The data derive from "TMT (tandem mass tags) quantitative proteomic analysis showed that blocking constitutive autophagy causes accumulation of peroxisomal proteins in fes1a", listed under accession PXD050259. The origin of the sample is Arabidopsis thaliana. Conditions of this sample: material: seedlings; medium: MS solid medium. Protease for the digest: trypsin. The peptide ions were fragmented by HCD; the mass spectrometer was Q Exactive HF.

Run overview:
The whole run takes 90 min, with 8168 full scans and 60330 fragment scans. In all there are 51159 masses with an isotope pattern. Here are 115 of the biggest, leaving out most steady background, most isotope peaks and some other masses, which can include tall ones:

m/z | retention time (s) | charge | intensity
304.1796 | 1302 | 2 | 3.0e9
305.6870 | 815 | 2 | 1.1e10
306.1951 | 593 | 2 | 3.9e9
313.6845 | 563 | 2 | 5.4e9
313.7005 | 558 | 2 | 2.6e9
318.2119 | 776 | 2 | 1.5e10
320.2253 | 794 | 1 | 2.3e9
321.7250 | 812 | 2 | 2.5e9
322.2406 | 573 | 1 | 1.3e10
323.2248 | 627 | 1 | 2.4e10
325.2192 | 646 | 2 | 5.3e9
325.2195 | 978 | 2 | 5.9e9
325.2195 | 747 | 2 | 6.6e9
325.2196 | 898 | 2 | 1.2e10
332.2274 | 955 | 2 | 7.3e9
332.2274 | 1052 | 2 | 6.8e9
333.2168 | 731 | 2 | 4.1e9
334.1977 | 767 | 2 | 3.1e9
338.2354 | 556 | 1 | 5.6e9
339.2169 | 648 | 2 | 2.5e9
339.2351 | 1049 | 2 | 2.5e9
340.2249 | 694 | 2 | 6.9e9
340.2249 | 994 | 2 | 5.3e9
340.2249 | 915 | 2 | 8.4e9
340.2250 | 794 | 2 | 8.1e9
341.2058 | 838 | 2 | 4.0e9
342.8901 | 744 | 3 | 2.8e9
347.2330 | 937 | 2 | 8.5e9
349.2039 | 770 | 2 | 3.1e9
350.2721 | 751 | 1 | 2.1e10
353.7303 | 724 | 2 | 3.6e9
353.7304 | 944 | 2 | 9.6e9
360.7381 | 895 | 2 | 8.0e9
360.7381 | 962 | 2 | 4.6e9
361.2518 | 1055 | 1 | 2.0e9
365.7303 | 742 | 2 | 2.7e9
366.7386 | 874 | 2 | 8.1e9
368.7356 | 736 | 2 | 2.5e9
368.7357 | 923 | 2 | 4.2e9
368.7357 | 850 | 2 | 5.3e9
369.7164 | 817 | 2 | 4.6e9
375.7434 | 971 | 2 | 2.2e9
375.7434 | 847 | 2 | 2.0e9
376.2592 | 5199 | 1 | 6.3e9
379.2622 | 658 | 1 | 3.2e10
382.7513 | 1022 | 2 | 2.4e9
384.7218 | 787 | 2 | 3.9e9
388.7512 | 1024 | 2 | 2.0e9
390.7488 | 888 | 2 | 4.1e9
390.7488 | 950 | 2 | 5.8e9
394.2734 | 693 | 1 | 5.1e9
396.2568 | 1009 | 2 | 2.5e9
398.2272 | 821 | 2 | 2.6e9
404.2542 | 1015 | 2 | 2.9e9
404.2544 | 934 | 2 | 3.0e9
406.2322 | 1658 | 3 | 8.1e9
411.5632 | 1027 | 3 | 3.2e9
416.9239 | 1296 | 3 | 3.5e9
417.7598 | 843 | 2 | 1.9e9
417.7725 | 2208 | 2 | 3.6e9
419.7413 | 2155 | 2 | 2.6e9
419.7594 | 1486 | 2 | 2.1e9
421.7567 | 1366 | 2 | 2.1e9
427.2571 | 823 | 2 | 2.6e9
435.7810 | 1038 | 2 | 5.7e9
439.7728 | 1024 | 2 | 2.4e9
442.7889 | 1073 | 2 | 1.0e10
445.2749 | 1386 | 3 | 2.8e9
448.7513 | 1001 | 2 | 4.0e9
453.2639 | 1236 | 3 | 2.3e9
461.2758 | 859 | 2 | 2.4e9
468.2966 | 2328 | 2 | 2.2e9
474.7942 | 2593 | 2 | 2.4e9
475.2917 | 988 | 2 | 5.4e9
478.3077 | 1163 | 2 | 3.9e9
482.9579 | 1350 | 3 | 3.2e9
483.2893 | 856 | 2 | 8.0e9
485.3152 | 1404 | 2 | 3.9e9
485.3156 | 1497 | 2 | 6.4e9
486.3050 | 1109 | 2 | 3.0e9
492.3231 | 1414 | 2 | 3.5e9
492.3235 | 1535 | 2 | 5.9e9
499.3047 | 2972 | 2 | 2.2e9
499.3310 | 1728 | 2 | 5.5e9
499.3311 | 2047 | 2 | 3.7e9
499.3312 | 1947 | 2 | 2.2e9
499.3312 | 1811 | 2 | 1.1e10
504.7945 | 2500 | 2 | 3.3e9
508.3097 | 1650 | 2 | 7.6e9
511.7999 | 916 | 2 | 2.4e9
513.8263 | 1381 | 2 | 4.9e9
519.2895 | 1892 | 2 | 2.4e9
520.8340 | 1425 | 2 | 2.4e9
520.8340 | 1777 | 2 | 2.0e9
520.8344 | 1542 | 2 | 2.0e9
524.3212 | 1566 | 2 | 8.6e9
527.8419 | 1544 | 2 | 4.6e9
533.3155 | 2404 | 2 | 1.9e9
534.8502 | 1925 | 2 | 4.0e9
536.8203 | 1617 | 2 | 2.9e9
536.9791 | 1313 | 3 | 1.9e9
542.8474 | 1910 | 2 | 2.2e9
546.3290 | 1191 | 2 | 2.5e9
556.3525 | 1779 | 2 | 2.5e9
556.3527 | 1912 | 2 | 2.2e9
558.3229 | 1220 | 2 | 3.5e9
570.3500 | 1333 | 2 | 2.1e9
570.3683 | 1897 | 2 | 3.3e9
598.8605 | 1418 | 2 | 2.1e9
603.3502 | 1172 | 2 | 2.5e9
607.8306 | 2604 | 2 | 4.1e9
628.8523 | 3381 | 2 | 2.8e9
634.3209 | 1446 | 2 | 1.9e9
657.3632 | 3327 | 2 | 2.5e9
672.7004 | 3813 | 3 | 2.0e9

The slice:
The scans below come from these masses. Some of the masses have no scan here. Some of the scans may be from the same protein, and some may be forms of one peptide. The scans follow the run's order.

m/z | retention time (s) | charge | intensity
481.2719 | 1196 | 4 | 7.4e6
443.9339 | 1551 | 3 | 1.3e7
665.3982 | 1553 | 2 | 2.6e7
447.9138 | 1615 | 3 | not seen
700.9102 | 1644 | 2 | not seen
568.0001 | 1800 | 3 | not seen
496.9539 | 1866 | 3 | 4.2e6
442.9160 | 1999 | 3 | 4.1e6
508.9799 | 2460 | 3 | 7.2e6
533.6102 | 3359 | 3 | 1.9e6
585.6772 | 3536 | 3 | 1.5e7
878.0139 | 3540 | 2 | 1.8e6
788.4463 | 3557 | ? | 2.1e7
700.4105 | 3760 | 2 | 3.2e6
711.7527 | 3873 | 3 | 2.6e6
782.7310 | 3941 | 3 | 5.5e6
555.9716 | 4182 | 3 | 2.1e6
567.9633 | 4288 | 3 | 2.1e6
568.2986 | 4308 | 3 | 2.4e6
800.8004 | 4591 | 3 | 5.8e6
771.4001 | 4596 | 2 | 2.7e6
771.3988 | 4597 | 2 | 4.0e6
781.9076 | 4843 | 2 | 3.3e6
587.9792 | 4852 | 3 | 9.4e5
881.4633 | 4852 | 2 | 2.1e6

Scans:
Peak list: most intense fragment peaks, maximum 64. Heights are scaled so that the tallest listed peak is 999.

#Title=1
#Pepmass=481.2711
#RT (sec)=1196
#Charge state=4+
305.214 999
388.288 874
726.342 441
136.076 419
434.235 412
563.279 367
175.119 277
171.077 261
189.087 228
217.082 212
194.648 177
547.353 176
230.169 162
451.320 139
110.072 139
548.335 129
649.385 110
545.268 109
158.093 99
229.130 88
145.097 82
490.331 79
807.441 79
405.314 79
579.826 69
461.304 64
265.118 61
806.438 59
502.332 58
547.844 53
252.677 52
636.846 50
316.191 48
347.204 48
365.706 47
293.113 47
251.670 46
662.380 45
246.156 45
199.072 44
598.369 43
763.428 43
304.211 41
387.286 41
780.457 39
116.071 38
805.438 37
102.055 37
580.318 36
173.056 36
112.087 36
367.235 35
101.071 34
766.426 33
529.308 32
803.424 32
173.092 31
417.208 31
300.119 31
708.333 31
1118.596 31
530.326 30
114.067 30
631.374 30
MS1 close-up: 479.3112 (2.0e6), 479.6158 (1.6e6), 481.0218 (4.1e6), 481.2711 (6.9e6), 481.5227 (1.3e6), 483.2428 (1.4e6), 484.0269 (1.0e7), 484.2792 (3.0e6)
Fragment annotation: 175.119 [y1+] | 246.156 [y2+] | 347.204 [y3+] | 434.235 [y4+] | 563.279 [y5+] | 726.342 [y6+] | 579.826 [y7++] | 158.093 [y1-NH3+] | 229.130 [y2-NH3+] | 417.208 [y4-NH3+] | 545.268 [y5-H2O+] | 708.333 [y6-H2O+] | 102.055 [imm(E)] | 112.087 [imm(R-NH3)] | 136.076 [imm(Y)] | 305.214 [cleaved tag]
Ranked matches:
  [+304.2071]-TDRSK[+304.2071]YESTAR: 99%
Protein: Ubiquitin-conjugating enzyme E2 11 (UBC11, P35134)

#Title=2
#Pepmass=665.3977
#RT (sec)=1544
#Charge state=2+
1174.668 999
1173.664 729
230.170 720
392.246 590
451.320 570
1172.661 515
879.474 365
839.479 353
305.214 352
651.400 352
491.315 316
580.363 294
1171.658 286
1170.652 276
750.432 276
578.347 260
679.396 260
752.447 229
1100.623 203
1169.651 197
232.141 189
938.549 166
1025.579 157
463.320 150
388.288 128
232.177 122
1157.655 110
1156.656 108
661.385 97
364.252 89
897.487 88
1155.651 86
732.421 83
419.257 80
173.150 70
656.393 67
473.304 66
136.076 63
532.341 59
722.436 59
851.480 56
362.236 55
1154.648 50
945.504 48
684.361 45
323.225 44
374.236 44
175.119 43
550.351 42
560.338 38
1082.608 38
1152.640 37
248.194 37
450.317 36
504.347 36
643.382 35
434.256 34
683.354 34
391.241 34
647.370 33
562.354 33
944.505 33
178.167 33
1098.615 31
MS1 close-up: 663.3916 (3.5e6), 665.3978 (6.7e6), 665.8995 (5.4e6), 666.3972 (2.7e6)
Fragment annotation: 451.320 [y1+] | 580.363 [y2+] | 651.400 [y3+] | 752.447 [y4+] | 839.479 [y5+] | 938.549 [y6+] | 392.246 [b1+] | 491.315 [b2+] | 578.347 [b3+] | 679.396 [b4+] | 750.432 [b5+] | 879.474 [b6+] | 562.354 [y2-H2O+] | 473.304 [b2-H2O+] | 560.338 [b3-H2O+] | 661.385 [b4-H2O+] | 732.421 [b5-H2O+] | 364.252 [a1+] | 463.320 [a2+] | 550.351 [a3+] | 722.436 [a5+] | 851.480 [a6+] | 656.393 [parent-H2O++] | 305.214 [cleaved tag]
Ranked matches:
  [+304.2071]-SVSTAEK[+304.2071]: 99%
Protein: 3-phosphoshikimate 1-carboxyvinyltransferase, chloroplastic (At2g45300, P05466)

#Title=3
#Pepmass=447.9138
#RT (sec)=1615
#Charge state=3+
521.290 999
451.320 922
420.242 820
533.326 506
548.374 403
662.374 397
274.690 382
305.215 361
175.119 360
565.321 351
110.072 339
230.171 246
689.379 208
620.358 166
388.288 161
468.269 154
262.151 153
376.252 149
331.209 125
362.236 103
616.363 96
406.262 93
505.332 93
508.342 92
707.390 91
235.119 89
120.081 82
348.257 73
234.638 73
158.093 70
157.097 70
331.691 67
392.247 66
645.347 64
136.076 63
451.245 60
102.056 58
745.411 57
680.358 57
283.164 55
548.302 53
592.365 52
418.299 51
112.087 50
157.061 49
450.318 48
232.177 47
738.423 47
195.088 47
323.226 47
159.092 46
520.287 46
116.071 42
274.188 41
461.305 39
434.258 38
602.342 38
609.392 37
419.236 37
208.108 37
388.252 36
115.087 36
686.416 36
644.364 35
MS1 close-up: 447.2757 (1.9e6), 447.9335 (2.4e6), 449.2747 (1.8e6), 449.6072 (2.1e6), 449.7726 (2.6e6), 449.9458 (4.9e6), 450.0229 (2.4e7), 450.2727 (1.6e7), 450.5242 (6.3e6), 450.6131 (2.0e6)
Fragment annotation: 175.119 [y1+] | 274.188 [y2+] | 331.209 [y3+] | 468.269 [y4+] | 234.638 [y4++] | 565.321 [y5+] | 283.164 [y5++] | 662.374 [y6+] | 331.691 [y6++] | 420.242 [b1+] | 533.326 [b2+] | 680.358 [b3+] | 158.093 [y1-NH3+] | 451.245 [y4-NH3+] | 645.347 [y6-NH3+] | 745.411 [y7-CH4SO+] | 616.363 [b3-CH4SO+] | 392.247 [a1+] | 505.332 [a2+] | 110.072 [imm(H)] | 112.087 [imm(R-NH3)] | 305.215 [cleaved tag]
Ranked matches:
  [+304.2071]-DIM[+15.9949]PPHGVR: 99%
Protein: hypothetical protein (AT9943_LOCUS16861, A0A7G2F177)

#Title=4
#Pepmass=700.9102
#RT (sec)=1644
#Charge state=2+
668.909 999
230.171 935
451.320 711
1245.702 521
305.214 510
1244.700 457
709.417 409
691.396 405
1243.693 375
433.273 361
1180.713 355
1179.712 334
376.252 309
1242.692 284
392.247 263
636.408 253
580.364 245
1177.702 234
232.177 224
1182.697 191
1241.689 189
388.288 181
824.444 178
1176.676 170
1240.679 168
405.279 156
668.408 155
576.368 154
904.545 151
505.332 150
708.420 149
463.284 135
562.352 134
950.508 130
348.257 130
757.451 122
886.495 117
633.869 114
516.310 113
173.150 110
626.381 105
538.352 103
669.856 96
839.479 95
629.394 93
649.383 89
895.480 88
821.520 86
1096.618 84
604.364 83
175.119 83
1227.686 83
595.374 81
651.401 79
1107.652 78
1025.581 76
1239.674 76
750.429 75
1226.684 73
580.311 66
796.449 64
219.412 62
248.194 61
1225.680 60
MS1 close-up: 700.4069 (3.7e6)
Against scan 2, the neutral mass is about 71.03 Da heavier. Recurring here: that scan's y1+, y2+, y3+ and y5+. Shifted by that mass: that scan's b1+ to 463.284 (b2+ here), b2+ to 562.352 (b3+ here), b3+ to 649.383 (b4+ here), b4+ to 750.429 (b5+ here), b6+ to 950.508 (b7+ here).
Fragment annotation: 451.320 [y1+] | 580.364 [y2+] | 651.401 [y3+] | 839.479 [y5+] | 1025.581 [y7+] | 376.252 [b1+] | 463.284 [b2+] | 562.352 [b3+] | 649.383 [b4+] | 750.429 [b5+] | 950.508 [b7+] | 348.257 [a1+] | 305.214 [cleaved tag]
Ranked matches:
  [+304.2071]-ASVSTAEK[+304.2071]: 90%
Protein: a variant or close relative of 3-phosphoshikimate 1-carboxyvinyltransferase, chloroplastic (At2g45300, P05466)

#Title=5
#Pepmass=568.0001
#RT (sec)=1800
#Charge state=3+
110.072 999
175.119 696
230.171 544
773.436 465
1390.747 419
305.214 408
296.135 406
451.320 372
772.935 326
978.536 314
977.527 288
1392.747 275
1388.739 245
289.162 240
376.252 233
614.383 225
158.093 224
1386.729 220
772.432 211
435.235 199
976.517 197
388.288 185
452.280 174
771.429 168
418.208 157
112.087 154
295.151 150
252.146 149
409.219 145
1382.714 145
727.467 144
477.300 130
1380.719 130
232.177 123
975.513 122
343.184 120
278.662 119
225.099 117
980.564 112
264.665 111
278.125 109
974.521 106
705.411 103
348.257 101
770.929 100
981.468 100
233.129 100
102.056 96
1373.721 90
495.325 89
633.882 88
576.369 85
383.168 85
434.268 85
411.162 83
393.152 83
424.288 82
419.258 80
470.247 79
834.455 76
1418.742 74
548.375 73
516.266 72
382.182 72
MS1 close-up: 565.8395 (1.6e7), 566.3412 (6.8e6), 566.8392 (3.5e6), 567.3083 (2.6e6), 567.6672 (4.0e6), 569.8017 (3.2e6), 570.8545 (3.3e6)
Fragment annotation: 175.119 [y1+] | 435.235 [y3+] | 434.268 [y4++] | 376.252 [b1+] | 477.300 [b2+] | 576.369 [b3+] | 705.411 [b4+] | 834.455 [b5+] | 633.882 [b6++] | 158.093 [y1-NH3+] | 418.208 [y3-NH3+] | 348.257 [a1+] | 548.375 [a3+] | 102.056 [imm(E)] | 112.087 [imm(R-NH3)] | 305.214 [cleaved tag]
Ranked matches:
  [+304.2071]-ATVEEK[+304.2071]PYR isolated at M+1: 99%
Protein: Importin beta-like SAD2 (SAD2, F4IRR2)

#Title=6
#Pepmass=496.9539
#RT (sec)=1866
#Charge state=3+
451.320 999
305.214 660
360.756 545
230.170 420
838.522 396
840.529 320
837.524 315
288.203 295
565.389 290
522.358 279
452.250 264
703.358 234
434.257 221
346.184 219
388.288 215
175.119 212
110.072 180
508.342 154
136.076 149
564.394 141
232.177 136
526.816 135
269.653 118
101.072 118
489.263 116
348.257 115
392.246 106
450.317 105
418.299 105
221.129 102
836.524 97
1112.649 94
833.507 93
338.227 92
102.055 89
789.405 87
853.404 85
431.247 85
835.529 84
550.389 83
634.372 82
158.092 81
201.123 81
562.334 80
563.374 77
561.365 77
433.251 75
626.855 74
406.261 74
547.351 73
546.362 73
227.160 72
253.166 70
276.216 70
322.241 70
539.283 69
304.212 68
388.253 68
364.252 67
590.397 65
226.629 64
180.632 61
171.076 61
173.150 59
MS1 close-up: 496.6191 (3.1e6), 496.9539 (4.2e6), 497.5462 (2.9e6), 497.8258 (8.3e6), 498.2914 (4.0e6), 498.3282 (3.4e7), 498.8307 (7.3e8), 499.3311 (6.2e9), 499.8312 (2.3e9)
Fragment annotation: 451.320 [y1+] | 522.358 [y2+] | 452.250 [b1+] | 539.283 [b2+] | 853.404 [b5+] | 253.166 [y2-NH3++] | 789.405 [b5-CH4SO+] | 101.072 [imm(Q)] | 305.214 [cleaved tag]
Ranked matches:
  [+304.2071]-M[+15.9949]SQADLAK[+304.2071] isolated at M+1: 99%
Protein: Multiprotein-bridging factor 1c (MBF1C, Q9LV58)

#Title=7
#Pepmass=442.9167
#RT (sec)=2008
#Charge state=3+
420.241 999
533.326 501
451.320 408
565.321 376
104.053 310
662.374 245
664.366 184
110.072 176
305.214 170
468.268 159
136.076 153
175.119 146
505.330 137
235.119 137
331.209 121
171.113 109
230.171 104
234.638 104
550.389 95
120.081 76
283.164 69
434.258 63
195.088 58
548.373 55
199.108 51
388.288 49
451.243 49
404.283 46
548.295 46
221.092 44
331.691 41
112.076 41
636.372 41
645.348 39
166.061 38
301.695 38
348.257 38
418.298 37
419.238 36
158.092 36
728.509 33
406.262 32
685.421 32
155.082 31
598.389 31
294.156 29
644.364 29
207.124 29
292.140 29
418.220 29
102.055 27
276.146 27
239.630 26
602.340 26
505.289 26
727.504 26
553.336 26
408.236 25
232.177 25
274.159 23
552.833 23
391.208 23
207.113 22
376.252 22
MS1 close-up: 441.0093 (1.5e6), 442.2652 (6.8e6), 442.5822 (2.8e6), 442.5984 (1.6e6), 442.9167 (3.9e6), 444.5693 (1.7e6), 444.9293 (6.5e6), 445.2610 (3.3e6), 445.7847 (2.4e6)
Fragment annotation: 175.119 [y1+] | 331.209 [y3+] | 468.268 [y4+] | 234.638 [y4++] | 565.321 [y5+] | 283.164 [y5++] | 662.374 [y6+] | 331.691 [y6++] | 420.241 [b1+] | 533.326 [b2+] | 664.366 [b3+] | 158.092 [y1-NH3+] | 451.243 [y4-NH3+] | 548.295 [y5-NH3+] | 645.348 [y6-NH3+] | 505.330 [a2+] | 636.372 [a3+] | 195.088 [int(HG)] | 207.124 [int(PH-CO)] | 235.119 [int(PH)] | 292.140 [int(PHG)] | 294.156 [int(HGV)] | 391.208 [int(PHGV)] | 104.053 [imm(M)] | 110.072 [imm(H)] | 305.214 [cleaved tag]
Ranked matches:
  [+304.2071]-DIMPPHGVR isolated at M+1: 99%
Protein: hypothetical protein (AT9943_LOCUS16861, A0A7G2F177)

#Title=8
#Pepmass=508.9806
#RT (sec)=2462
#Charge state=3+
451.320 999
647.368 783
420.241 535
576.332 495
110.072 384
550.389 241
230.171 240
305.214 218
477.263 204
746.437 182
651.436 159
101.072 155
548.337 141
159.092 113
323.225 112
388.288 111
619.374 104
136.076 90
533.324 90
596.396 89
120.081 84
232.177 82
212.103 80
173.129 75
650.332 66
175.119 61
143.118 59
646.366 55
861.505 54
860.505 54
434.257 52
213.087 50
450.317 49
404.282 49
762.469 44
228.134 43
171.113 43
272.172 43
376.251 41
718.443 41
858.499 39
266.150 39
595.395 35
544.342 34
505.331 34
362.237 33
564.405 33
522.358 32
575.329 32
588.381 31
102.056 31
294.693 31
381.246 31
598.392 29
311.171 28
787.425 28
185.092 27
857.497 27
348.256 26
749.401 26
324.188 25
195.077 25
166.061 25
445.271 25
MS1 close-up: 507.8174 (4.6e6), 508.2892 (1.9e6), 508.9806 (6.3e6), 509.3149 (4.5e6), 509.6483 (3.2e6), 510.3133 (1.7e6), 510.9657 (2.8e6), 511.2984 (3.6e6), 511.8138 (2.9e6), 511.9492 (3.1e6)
Fragment annotation: 451.320 [y1+] | 550.389 [y2+] | 651.436 [y3+] | 420.241 [b1+] | 477.263 [b2+] | 576.332 [b3+] | 647.368 [b4+] | 746.437 [b5+] | 762.469 [y4-NH3+] | 381.246 [y4-H2O++] | 544.342 [y8-H2O++] | 548.337 [a3+] | 619.374 [a4+] | 718.443 [a5+] | 143.118 [int(VA-CO)] | 171.113 [int(VA)] | 228.134 [int(VQ)] | 101.072 [imm(Q)] | 305.214 [cleaved tag]
Ranked matches:
  [+304.2071]-N[+0.9840]GVAVQTVK[+304.2071]: 99%
Protein: Multiprotein-bridging factor 1c (MBF1C, Q9LV58)

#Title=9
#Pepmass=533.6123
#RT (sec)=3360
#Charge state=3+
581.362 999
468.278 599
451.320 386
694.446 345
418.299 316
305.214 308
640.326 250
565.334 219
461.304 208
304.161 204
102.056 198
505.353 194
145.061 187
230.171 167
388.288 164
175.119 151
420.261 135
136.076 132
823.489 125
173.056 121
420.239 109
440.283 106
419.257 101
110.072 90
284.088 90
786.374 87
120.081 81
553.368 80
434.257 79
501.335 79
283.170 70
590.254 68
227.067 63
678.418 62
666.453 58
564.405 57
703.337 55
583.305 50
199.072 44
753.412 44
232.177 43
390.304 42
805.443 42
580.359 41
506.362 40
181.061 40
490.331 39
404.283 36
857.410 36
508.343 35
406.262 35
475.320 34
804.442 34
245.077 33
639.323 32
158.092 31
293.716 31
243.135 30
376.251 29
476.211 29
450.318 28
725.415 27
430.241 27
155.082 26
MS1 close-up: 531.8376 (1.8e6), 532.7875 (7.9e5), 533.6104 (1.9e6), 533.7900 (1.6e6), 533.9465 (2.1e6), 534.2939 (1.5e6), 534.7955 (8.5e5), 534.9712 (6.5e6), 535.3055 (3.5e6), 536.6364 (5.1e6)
Fragment annotation: 175.119 [y1+] | 304.161 [y2+] | 476.211 [y4+] | 590.254 [y5+] | 703.337 [y6+] | 418.299 [b1+] | 565.334 [b2+] | 678.418 [b3+] | 158.092 [y1-NH3+] | 786.374 [y7-CH4SO+] | 857.410 [y8-CH4SO+] | 501.335 [b2-CH4SO+] | 390.304 [a1+] | 102.056 [imm(E)] | 305.214 [cleaved tag]
Ranked matches:
  [+304.2071]-LM[+15.9949]IAM[+15.9949]LNGDER: 99%
Protein: Stromal processing peptidase, chloroplastic (SPP, Q9FIH8)

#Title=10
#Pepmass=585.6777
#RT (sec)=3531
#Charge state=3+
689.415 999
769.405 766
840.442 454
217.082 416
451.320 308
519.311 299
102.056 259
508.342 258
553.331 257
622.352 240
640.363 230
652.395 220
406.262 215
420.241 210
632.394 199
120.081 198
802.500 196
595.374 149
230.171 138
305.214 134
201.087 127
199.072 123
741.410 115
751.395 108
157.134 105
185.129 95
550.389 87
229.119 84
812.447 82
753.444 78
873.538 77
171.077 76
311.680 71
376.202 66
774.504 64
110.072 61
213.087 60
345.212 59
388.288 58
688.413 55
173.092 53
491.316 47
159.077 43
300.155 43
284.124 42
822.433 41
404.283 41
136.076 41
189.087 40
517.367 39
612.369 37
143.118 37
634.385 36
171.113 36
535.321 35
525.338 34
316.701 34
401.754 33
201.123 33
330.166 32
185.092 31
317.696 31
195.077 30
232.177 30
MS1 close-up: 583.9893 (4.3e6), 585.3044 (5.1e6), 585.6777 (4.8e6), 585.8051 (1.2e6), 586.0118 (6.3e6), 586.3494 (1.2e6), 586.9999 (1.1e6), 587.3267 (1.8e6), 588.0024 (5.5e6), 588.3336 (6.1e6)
Fragment annotation: 451.320 [y1+] | 508.342 [y2+] | 595.374 [y3+] | 652.395 [y4+] | 753.444 [y5+] | 420.241 [b1+] | 519.311 [b2+] | 632.394 [b3+] | 689.415 [b4+] | 802.500 [b5+] | 873.538 [b6+] | 634.385 [y4-H2O+] | 317.696 [y4-H2O++] | 491.316 [a2+] | 774.504 [a5+] | 102.056 [imm(E)] | 305.214 [cleaved tag]
Ranked matches:
  [+304.2071]-DVIGIAETGSGK[+304.2071]: 99%
Protein: DEAD-box ATP-dependent RNA helicase 21 (RH21, P93008)

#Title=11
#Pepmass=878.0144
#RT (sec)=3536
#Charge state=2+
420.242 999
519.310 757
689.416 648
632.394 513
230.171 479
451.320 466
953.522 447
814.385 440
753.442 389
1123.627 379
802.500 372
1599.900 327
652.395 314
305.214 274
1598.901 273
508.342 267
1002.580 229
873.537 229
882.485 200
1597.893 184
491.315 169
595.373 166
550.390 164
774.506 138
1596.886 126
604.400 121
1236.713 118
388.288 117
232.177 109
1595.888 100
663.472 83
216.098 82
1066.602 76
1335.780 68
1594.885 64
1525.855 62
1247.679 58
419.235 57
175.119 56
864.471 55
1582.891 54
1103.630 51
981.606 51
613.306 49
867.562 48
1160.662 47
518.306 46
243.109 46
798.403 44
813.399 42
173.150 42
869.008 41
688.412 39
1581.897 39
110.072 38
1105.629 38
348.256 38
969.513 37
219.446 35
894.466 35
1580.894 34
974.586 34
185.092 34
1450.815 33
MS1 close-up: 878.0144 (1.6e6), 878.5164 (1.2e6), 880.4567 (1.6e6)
The same neutral mass as scan 10, in a different charge state and at about the same time. Recurring here: that scan's b4+, b5+, b6+, y1+, y2+, y3+, y4+ and y5+.
Fragment annotation: 451.320 [y1+] | 508.342 [y2+] | 595.373 [y3+] | 652.395 [y4+] | 753.442 [y5+] | 882.485 [y6+] | 953.522 [y7+] | 1066.602 [y8+] | 1123.627 [y9+] | 1236.713 [y10+] | 1335.780 [y11+] | 420.242 [b1+] | 519.310 [b2+] | 632.394 [b3+] | 689.416 [b4+] | 802.500 [b5+] | 873.537 [b6+] | 1002.580 [b7+] | 1103.630 [b8+] | 1247.679 [b10+] | 864.471 [y6-H2O+] | 491.315 [a2+] | 604.400 [a3+] | 774.506 [a5+] | 974.586 [a7+] | 869.008 [parent-H2O++] | 305.214 [cleaved tag]
Ranked matches:
  [+304.2071]-DVIGIAETGSGK[+304.2071]: 99%
Protein: DEAD-box ATP-dependent RNA helicase 21 (RH21, P93008)

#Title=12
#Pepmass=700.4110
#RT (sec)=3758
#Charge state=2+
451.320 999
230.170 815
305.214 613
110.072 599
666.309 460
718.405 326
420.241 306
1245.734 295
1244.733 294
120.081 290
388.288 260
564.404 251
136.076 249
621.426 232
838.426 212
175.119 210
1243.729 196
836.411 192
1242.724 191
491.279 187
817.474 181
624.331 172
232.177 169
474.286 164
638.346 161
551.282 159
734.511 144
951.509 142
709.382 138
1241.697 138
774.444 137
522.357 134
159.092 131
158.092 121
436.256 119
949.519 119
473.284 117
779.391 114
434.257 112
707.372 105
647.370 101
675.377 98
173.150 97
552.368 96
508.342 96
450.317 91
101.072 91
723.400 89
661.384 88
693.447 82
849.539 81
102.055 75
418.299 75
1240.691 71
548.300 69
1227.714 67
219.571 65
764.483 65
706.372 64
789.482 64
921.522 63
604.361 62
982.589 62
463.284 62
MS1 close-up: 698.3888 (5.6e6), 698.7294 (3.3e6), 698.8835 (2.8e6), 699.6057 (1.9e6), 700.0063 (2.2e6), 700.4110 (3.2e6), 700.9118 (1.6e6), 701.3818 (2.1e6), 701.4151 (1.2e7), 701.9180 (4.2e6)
Fragment annotation: 451.320 [y1+] | 564.404 [y2+] | 621.426 [y3+] | 734.511 [y4+] | 849.539 [y5+] | 436.256 [b1+] | 551.282 [b2+] | 666.309 [b3+] | 779.391 [b4+] | 836.411 [b5+] | 305.214 [cleaved tag]
Ranked matches:
  [+304.2071]-MDDLGLK[+304.2071]: 99%
Protein: Elongator complex protein 3 (HAG3, Q93ZR1)

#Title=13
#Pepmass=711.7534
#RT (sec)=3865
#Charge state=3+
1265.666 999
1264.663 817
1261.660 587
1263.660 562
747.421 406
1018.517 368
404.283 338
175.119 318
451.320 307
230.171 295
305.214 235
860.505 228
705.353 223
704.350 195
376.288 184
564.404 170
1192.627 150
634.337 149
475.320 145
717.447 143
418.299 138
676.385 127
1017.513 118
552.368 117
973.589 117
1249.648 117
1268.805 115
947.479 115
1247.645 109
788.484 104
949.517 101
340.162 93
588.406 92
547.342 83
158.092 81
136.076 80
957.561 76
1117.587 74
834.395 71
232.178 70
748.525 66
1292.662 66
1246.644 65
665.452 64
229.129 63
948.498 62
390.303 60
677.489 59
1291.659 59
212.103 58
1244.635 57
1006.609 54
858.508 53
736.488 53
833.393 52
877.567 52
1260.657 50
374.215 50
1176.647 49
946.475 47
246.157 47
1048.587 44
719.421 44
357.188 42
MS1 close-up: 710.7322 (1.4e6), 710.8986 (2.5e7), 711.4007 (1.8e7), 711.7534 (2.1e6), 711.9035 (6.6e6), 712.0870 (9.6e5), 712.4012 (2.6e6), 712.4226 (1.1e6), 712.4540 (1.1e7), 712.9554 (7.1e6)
Fragment annotation: 451.320 [y1+] | 552.368 [y2+] | 665.452 [y3+] | 736.488 [y4+] | 634.337 [b3+] | 747.421 [b4+] | 957.561 [b6+] | 719.421 [a4+] | 305.214 [cleaved tag]
Ranked matches:
  [+304.2071]-EEAIPIPNQTAITK[+304.2071]: 90%
Protein: hypothetical protein (AT9943_LOCUS16861, A0A7G2F177)
Likely interfering peptide: [+304.2071]-VALEAC[+57.0215]VQAR, charge 2, m/z 710.90; its peaks: 175.119 [y1+] | 246.157 [y2+] | 374.215 [y3+] | 475.320 [b2+] | 588.406 [b3+] | 704.350 [y6+] | 717.447 [b4+] | 788.484 [b5+] | 833.393 [y7+] | 946.475 [y8+] | 1017.513 [y9+]

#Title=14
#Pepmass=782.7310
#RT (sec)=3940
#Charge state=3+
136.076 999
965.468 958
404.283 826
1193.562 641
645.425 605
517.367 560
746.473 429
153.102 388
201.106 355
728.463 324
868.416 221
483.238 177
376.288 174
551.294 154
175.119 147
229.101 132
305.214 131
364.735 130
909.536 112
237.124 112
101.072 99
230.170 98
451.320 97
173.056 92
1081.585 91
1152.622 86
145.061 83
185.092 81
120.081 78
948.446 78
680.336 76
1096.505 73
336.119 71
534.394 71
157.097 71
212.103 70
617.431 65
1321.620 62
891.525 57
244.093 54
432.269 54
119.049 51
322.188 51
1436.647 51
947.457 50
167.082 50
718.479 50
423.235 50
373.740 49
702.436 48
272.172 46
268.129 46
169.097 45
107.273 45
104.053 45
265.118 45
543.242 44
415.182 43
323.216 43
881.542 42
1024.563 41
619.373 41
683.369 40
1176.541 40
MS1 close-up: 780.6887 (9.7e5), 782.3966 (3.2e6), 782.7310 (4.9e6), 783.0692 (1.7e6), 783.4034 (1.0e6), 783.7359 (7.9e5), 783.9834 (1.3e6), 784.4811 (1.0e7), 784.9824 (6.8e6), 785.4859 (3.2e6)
Fragment annotation: 175.119 [y1+] | 322.188 [y2+] | 423.235 [y3+] | 551.294 [y4+] | 680.336 [y5+] | 868.416 [y7+] | 965.468 [y8+] | 483.238 [y8++] | 1096.505 [y9+] | 1193.562 [y10+] | 1321.620 [y12+] | 1436.647 [y13+] | 404.283 [b1+] | 517.367 [b2+] | 645.425 [b3+] | 746.473 [b4+] | 909.536 [b5+] | 1024.563 [b6+] | 1081.585 [b7+] | 1152.622 [b8+] | 947.457 [y8-H2O+] | 948.446 [y8-NH3+] | 1176.541 [y10-NH3+] | 728.463 [b4-H2O+] | 891.525 [b5-H2O+] | 376.288 [a1+] | 617.431 [a3+] | 718.479 [a4+] | 881.542 [a5+] | 145.061 [int(N[+0.9840]G-CO)] | 157.097 [int(PS-CO)] | 167.082 [int(PS-H2O)] | 169.097 [int(AP)] | 173.056 [int(N[+0.9840]G)] | 185.092 [int(PS)] | 201.106 [int(PM-CO)] | 229.101 [int(PM)] | 237.124 [int(TY-CO)] | 244.093 [int(N[+0.9840]GA)] | 265.118 [int(TY)] | 336.119 [int(YN[+0.9840]G)] | 415.182 [int(PSTE)] | 543.242 [int(PSTEQ)] | 101.072 [imm(Q)] | 104.053 [imm(M)] | 120.081 [imm(F)] | 136.076 [imm(Y)] | 305.214 [cleaved tag]
Ranked matches:
  [+304.2071]-VLQTYN[+0.9840]GAPMPSTEQTFR isolated at M+1: 90%
Protein: Polyadenylate-binding protein RBP45A (RBP45A, Q9FPJ8)

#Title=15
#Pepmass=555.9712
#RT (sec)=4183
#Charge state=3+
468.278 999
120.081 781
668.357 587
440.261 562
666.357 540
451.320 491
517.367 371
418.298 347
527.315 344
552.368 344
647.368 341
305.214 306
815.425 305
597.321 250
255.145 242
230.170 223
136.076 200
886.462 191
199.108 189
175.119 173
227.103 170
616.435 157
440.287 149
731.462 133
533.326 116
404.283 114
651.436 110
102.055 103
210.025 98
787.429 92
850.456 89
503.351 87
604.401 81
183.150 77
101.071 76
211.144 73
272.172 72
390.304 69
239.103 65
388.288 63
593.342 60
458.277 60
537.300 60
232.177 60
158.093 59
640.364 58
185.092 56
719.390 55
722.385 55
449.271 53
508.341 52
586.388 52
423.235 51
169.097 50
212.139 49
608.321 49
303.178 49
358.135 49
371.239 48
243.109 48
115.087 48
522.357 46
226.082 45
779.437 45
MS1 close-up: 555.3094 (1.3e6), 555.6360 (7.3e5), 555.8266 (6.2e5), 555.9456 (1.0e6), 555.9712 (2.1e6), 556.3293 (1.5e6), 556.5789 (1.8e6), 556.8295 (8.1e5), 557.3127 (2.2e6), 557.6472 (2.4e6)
Fragment annotation: 175.119 [y1+] | 272.172 [y2+] | 440.261 [y4+] | 666.357 [y6+] | 779.437 [y7+] | 468.278 [b1+] | 597.321 [b2+] | 668.357 [b3+] | 815.425 [b4+] | 886.462 [b5+] | 158.093 [y1-NH3+] | 255.145 [y2-NH3+] | 423.235 [y4-NH3+] | 440.287 [a1+] | 640.364 [a3+] | 787.429 [a4+] | 169.097 [int(PA)] | 183.150 [int(LP-CO)] | 199.108 [int(PE-CO)] | 211.144 [int(LP)] | 227.103 [int(PE)] | 102.055 [imm(E)] | 120.081 [imm(F)] | 136.076 [imm(Y)] | 305.214 [cleaved tag]
Ranked matches:
  [+304.2071]-YEAFALPEPAPR isolated at M+1: 99%
Protein: Pinin/SDK/MemA protein domain-containing protein (At1g15200, A0A654E9Y9)

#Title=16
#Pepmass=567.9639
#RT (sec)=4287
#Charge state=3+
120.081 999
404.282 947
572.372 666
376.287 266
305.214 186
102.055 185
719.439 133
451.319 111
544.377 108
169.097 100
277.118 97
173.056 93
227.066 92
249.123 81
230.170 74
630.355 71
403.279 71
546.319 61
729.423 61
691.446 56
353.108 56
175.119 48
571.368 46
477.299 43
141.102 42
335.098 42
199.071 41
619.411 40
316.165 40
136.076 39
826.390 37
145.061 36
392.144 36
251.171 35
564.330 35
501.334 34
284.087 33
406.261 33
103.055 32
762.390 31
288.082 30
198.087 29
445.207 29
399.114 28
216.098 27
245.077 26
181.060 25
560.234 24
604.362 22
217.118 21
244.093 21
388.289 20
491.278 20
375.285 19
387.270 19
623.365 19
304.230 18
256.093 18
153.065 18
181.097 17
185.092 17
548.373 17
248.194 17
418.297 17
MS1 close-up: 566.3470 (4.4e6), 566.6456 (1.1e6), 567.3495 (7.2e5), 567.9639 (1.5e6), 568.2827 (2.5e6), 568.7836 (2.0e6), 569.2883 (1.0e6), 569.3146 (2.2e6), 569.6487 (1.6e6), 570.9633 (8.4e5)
Fragment annotation: 175.119 [y1+] | 387.270 [y3+] | 630.355 [y5+] | 729.423 [y6+] | 406.261 [b1+] | 477.299 [b2+] | 564.330 [b3+] | 826.390 [b5+] | 546.319 [b3-H2O+] | 762.390 [b5-CH4SO+] | 102.055 [imm(E)] | 120.081 [imm(F)] | 305.214 [cleaved tag]
Ranked matches:
  [+304.2071]-TASM[+15.9949]DFVNELVR: 99%
Protein: Importin beta-like SAD2 (SAD2, F4IRR2)

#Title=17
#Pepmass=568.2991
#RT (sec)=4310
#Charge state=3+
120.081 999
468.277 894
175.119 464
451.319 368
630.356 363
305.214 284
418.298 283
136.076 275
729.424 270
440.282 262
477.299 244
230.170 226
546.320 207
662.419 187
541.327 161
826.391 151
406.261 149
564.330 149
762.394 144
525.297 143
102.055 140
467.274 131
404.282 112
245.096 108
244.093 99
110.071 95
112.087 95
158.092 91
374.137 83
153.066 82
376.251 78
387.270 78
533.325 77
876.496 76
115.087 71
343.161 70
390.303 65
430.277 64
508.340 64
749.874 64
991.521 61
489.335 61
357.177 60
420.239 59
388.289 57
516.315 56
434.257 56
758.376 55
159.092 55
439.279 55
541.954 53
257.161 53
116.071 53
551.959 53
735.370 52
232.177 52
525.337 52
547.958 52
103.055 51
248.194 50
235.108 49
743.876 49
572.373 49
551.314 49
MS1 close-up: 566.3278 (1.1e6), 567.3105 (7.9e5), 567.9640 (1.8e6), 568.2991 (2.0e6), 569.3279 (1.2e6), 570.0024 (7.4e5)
Fragment annotation: 175.119 [y1+] | 387.270 [y3+] | 516.315 [y4+] | 630.356 [y5+] | 729.424 [y6+] | 876.496 [y7+] | 991.521 [y8+] | 406.261 [b1+] | 477.299 [b2+] | 564.330 [b3+] | 826.391 [b5+] | 158.092 [y1-NH3+] | 257.161 [y2-NH3+] | 546.320 [b3-H2O+] | 762.394 [b5-CH4SO+] | 343.161 [int(VNE)] | 357.177 [int(NEL)] | 102.055 [imm(E)] | 112.087 [imm(R-NH3)] | 120.081 [imm(F)] | 305.214 [cleaved tag]
Ranked matches:
  [+304.2071]-TASM[+15.9949]DFVNELVR isolated at M+1: 99%
Protein: Importin beta-like SAD2 (SAD2, F4IRR2)

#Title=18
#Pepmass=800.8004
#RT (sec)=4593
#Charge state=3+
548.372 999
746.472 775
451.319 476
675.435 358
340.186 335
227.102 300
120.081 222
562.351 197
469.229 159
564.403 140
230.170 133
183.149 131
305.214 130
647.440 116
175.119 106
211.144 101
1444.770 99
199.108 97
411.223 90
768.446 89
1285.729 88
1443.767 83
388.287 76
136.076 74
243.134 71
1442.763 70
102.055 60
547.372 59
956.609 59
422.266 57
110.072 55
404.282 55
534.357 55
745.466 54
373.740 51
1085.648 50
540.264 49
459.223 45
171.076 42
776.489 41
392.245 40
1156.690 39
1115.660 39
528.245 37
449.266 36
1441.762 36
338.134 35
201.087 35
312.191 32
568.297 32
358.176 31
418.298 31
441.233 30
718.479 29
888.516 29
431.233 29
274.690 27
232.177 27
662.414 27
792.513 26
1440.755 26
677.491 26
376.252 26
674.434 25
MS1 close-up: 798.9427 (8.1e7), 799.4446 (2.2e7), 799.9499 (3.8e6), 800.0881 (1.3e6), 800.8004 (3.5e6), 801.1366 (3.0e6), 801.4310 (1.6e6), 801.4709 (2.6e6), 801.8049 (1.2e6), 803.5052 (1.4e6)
Fragment annotation: 451.319 [y1+] | 548.372 [y2+] | 274.690 [y2++] | 647.440 [y3+] | 776.489 [y4+] | 1115.660 [y7+] | 1444.770 [y10+] | 392.245 [b1+] | 449.266 [b2+] | 562.351 [b3+] | 675.435 [b4+] | 746.472 [b5+] | 956.609 [b7+] | 1085.648 [b8+] | 1156.690 [b9+] | 1285.729 [b10+] | 534.357 [a3+] | 718.479 [a5+] | 183.149 [int(PI-CO)] | 199.108 [int(EP-CO)] | 201.087 [int(EA)] | 211.144 [int(PI)] | 227.102 [int(EP)] | 243.134 [int(IE)] | 340.186 [int(PIE)] | 411.223 [int(APIE)] | 469.229 [int(EPEL)] | 540.264 [int(PIEAE)] | 568.297 [int(PELEV)] | 102.055 [imm(E)] | 305.214 [cleaved tag]
Ranked matches:
  [+304.2071]-SGLLAPIEAEPELEVPK[+304.2071]: 99%
Protein: Stromal processing peptidase, chloroplastic (SPP, Q9FIH8)

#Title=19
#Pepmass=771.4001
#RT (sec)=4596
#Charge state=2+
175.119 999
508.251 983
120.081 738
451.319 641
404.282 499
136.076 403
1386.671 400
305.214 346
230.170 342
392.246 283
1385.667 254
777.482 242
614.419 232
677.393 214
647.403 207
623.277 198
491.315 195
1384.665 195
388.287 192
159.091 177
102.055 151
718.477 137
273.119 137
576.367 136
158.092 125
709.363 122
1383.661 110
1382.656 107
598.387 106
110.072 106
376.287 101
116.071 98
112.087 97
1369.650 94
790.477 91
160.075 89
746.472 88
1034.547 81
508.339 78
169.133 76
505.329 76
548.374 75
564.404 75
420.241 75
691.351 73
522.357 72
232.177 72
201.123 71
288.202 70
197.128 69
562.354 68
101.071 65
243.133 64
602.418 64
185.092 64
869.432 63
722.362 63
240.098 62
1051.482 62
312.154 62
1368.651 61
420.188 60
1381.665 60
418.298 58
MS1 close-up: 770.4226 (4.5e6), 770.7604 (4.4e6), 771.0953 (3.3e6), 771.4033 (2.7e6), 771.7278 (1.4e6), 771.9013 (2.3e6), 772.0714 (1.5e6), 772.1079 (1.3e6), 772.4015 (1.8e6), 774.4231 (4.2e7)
Fragment annotation: 175.119 [y1+] | 508.251 [y4+] | 623.277 [y5+] | 1051.482 [y8+] | 392.246 [b1+] | 491.315 [b2+] | 677.393 [b3+] | 790.477 [b4+] | 1034.547 [b6+] | 158.092 [y1-NH3+] | 273.119 [y2-NH3+] | 420.188 [y3-NH3+] | 102.055 [imm(E)] | 112.087 [imm(R-NH3)] | 120.081 [imm(F)] | 159.091 [imm(W)] | 305.214 [cleaved tag]
Ranked matches:
  [+304.2071]-SVWLEDAFDR: 99%
Protein: Stromal processing peptidase, chloroplastic (SPP, Q9FIH8)

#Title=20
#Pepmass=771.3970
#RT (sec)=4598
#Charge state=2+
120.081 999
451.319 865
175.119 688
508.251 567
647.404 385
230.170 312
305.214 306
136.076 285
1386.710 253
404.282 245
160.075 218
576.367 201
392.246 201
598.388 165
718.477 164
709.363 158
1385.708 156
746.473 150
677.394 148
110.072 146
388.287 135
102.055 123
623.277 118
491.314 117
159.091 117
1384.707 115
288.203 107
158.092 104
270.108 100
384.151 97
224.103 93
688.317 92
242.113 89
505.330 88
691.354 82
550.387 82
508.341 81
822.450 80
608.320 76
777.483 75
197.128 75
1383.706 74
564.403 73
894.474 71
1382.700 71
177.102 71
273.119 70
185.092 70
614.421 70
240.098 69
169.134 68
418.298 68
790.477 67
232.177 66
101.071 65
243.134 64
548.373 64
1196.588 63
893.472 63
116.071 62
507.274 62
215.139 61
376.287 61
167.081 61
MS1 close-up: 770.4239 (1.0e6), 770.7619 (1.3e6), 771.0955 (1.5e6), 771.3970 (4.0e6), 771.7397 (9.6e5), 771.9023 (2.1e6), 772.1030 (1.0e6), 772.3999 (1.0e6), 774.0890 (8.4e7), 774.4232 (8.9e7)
The same precursor as scan 19 and at about the same time. The peaks in common include that scan's b1+, b2+, b3+, b4+, y1+, y4+ and y5+.
Fragment annotation: 175.119 [y1+] | 508.251 [y4+] | 623.277 [y5+] | 392.246 [b1+] | 491.314 [b2+] | 677.394 [b3+] | 790.477 [b4+] | 158.092 [y1-NH3+] | 273.119 [y2-NH3+] | 102.055 [imm(E)] | 120.081 [imm(F)] | 159.091 [imm(W)] | 305.214 [cleaved tag]
Ranked matches:
  [+304.2071]-SVWLEDAFDR: 99%
Protein: Stromal processing peptidase, chloroplastic (SPP, Q9FIH8)

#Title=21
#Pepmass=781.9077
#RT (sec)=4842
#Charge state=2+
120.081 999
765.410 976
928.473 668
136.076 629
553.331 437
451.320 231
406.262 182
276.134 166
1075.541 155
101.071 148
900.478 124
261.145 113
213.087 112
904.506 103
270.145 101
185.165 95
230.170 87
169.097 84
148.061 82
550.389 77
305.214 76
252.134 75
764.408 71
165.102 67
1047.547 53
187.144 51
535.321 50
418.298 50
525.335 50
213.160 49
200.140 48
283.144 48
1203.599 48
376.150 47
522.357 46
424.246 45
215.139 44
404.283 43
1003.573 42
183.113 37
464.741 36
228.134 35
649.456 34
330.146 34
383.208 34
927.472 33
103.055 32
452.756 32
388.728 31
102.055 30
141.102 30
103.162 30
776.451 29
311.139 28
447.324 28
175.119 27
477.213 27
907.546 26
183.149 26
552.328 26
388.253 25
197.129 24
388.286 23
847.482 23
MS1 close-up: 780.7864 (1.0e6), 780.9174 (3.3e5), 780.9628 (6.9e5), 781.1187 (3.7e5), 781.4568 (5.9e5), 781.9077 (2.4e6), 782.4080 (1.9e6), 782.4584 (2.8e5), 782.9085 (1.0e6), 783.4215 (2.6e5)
Fragment annotation: 148.061 [y1+] | 261.145 [y2+] | 406.262 [b1+] | 553.331 [b2+] | 765.410 [b4+] | 928.473 [b5+] | 1075.541 [b6+] | 1203.599 [b7+] | 535.321 [b2-H2O+] | 525.335 [a2+] | 900.478 [a5+] | 1047.547 [a6+] | 185.165 [int(VL-CO)] | 200.140 [int(QV-CO)] | 213.087 [int(PD)] | 213.160 [int(VL)] | 228.134 [int(QV)] | 276.134 [int(FQ)] | 283.144 [int(YF-CO)] | 311.139 [int(YF)] | 376.150 [int(PDY)] | 101.071 [imm(Q)] | 102.055 [imm(E)] | 120.081 [imm(F)] | 136.076 [imm(Y)] | 305.214 [cleaved tag]
Ranked matches:
  [+304.2071]-TFPDYFQVLE: 99%
Protein: 3-phosphoshikimate 1-carboxyvinyltransferase, chloroplastic (At2g45300, P05466)

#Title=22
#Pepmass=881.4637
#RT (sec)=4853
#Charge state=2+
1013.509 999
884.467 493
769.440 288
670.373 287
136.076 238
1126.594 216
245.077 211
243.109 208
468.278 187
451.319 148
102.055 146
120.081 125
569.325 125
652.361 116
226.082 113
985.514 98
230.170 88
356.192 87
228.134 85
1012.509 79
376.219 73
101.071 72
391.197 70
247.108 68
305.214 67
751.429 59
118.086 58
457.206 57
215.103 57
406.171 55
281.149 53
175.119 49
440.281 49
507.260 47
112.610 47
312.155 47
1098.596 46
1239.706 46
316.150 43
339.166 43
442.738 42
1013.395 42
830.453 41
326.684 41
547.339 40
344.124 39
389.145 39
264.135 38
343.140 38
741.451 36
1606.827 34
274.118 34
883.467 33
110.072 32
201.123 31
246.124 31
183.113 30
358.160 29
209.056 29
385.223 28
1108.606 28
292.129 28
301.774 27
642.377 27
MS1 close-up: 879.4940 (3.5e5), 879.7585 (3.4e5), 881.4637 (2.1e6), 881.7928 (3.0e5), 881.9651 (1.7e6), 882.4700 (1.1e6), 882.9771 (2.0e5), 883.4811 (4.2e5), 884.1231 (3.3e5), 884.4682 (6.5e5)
Fragment annotation: 118.086 [y1+] | 281.149 [y2+] | 468.278 [b1+] | 569.325 [b2+] | 670.373 [b3+] | 769.440 [b4+] | 884.467 [b5+] | 1013.509 [b6+] | 1126.594 [b7+] | 391.197 [y3-H2O+] | 652.361 [b3-H2O+] | 751.429 [b4-H2O+] | 440.281 [a1+] | 642.377 [a3+] | 741.451 [a4+] | 985.514 [a6+] | 1098.596 [a7+] | 183.113 [int(TV-H2O)] | 201.123 [int(TV)] | 215.103 [int(VD)] | 228.134 [int(LN)] | 243.109 [int(NQ)] | 245.077 [int(DE)] | 264.135 [int(QY-CO)] | 292.129 [int(QY)] | 316.150 [int(TVD)] | 356.192 [int(LNQ)] | 358.160 [int(DEI)] | 406.171 [int(NQY)] | 101.071 [imm(Q)] | 102.055 [imm(E)] | 136.076 [imm(Y)] | 305.214 [cleaved tag]
Ranked matches:
  [+304.2071]-YTTVDEILNQYV: 99%
Protein: Phenylcoumaran benzylic ether reductase 1 (PCBER1, Q9T030)

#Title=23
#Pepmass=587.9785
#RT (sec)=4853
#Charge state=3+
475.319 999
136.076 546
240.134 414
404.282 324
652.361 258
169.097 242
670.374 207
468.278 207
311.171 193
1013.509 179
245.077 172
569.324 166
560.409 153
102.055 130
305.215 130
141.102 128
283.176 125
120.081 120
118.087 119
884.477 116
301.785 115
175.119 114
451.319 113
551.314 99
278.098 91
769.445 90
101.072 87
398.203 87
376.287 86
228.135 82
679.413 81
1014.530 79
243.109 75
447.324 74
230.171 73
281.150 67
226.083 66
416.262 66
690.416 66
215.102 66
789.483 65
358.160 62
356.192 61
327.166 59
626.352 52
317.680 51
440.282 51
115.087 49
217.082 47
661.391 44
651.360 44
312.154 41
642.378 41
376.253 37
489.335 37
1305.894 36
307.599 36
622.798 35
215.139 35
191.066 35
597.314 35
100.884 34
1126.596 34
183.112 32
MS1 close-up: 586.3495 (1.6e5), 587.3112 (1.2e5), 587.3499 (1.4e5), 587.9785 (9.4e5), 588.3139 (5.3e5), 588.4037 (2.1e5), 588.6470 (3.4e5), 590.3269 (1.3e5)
Same neutral mass as scan 22, in a different charge state and at about the same time. The peaks in common include scan 22's b2+, b3+, b4+, b5+, b6+, b7+, y1+ and y2+.
Fragment annotation: 118.087 [y1+] | 281.150 [y2+] | 468.278 [b1+] | 569.324 [b2+] | 670.374 [b3+] | 769.445 [b4+] | 884.477 [b5+] | 1013.509 [b6+] | 1126.596 [b7+] | 551.314 [b2-H2O+] | 652.361 [b3-H2O+] | 440.282 [a1+] | 642.378 [a3+] | 356.192 [int(LNQ)] | 358.160 [int(DEI)] | 101.072 [imm(Q)] | 102.055 [imm(E)] | 136.076 [imm(Y)] | 305.215 [cleaved tag]
Ranked matches:
  [+304.2071]-YTTVDEILNQYV: 99%
Protein: Phenylcoumaran benzylic ether reductase 1 (PCBER1, Q9T030)

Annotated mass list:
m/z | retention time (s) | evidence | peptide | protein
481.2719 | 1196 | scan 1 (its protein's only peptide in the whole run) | [+304.2071]-TDRSK[+304.2071]YESTAR | UBC11 (rests on one peptide)
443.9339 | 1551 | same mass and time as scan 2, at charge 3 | [+304.2071]-SVSTAEK[+304.2071] | At2g45300
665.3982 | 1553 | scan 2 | [+304.2071]-SVSTAEK[+304.2071] | At2g45300
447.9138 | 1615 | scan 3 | [+304.2071]-DIM[+15.9949]PPHGVR | hypothetical protein (A0A7G2F177)
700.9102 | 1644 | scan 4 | [+304.2071]-ASVSTAEK[+304.2071] | a variant or close relative of At2g45300
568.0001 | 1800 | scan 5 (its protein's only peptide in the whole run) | [+304.2071]-ATVEEK[+304.2071]PYR isolated at M+1 | SAD2 (rests on one peptide)
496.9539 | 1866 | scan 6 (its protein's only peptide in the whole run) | [+304.2071]-M[+15.9949]SQADLAK[+304.2071] isolated at M+1 | MBF1C (rests on one peptide)
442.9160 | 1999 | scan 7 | [+304.2071]-DIMPPHGVR isolated at M+1 | hypothetical protein (A0A7G2F177)
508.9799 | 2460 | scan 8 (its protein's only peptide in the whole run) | [+304.2071]-N[+0.9840]GVAVQTVK[+304.2071] | MBF1C (rests on one peptide)
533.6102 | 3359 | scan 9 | [+304.2071]-LM[+15.9949]IAM[+15.9949]LNGDER | SPP
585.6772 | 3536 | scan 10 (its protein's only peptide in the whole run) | [+304.2071]-DVIGIAETGSGK[+304.2071] | RH21 (rests on one peptide)
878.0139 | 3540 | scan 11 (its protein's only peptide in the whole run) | [+304.2071]-DVIGIAETGSGK[+304.2071] | RH21 (rests on one peptide)
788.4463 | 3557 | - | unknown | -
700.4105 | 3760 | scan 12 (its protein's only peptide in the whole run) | [+304.2071]-MDDLGLK[+304.2071] | HAG3 (rests on one peptide)
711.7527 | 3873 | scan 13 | [+304.2071]-EEAIPIPNQTAITK[+304.2071] | hypothetical protein (A0A7G2F177)
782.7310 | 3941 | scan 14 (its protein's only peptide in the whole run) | [+304.2071]-VLQTYN[+0.9840]GAPMPSTEQTFR isolated at M+1 | RBP45A (rests on one peptide)
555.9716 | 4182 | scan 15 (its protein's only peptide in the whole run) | [+304.2071]-YEAFALPEPAPR isolated at M+1 | Pinin/SDK/MemA protein domain-containing protein (A0A654E9Y9) (rests on one peptide)
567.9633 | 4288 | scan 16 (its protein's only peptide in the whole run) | [+304.2071]-TASM[+15.9949]DFVNELVR | SAD2 (rests on one peptide)
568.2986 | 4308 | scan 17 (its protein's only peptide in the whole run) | [+304.2071]-TASM[+15.9949]DFVNELVR isolated at M+1 | SAD2 (rests on one peptide)
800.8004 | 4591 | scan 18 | [+304.2071]-SGLLAPIEAEPELEVPK[+304.2071] | SPP
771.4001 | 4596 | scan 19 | [+304.2071]-SVWLEDAFDR | SPP
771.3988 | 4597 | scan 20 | [+304.2071]-SVWLEDAFDR | SPP
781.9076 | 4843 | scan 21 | [+304.2071]-TFPDYFQVLE | At2g45300
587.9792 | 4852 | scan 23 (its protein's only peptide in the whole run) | [+304.2071]-YTTVDEILNQYV | PCBER1 (rests on one peptide)
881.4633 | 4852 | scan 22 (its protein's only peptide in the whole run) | [+304.2071]-YTTVDEILNQYV | PCBER1 (rests on one peptide)

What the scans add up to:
- Scans 2, 4 and 21: 3 peptides of 3-phosphoshikimate 1-carboxyvinyltransferase, chloroplastic (At2g45300, P05466) or of its close relatives.
- Scans 3, 7 and 13: 2 peptides of hypothetical protein (AT9943_LOCUS16861, A0A7G2F177). These scans cover residues 106-119 and 204-212 of its 589 residues.
- Scans 5, 16 and 17: 2 peptides of Importin beta-like SAD2 (SAD2, F4IRR2). These scans cover residues 392-403 and 427-435 of its 1040 residues.
- Scans 6 and 8: 2 peptides of Multiprotein-bridging factor 1c (MBF1C, Q9LV58). These scans cover residues 40-48 and 100-107 of its 148 residues.
- Scans 9, 18, 19 and 20: 3 peptides of Stromal processing peptidase, chloroplastic (SPP, Q9FIH8). These scans cover residues 709-725, 874-883 and 907-917 of its 1265 residues.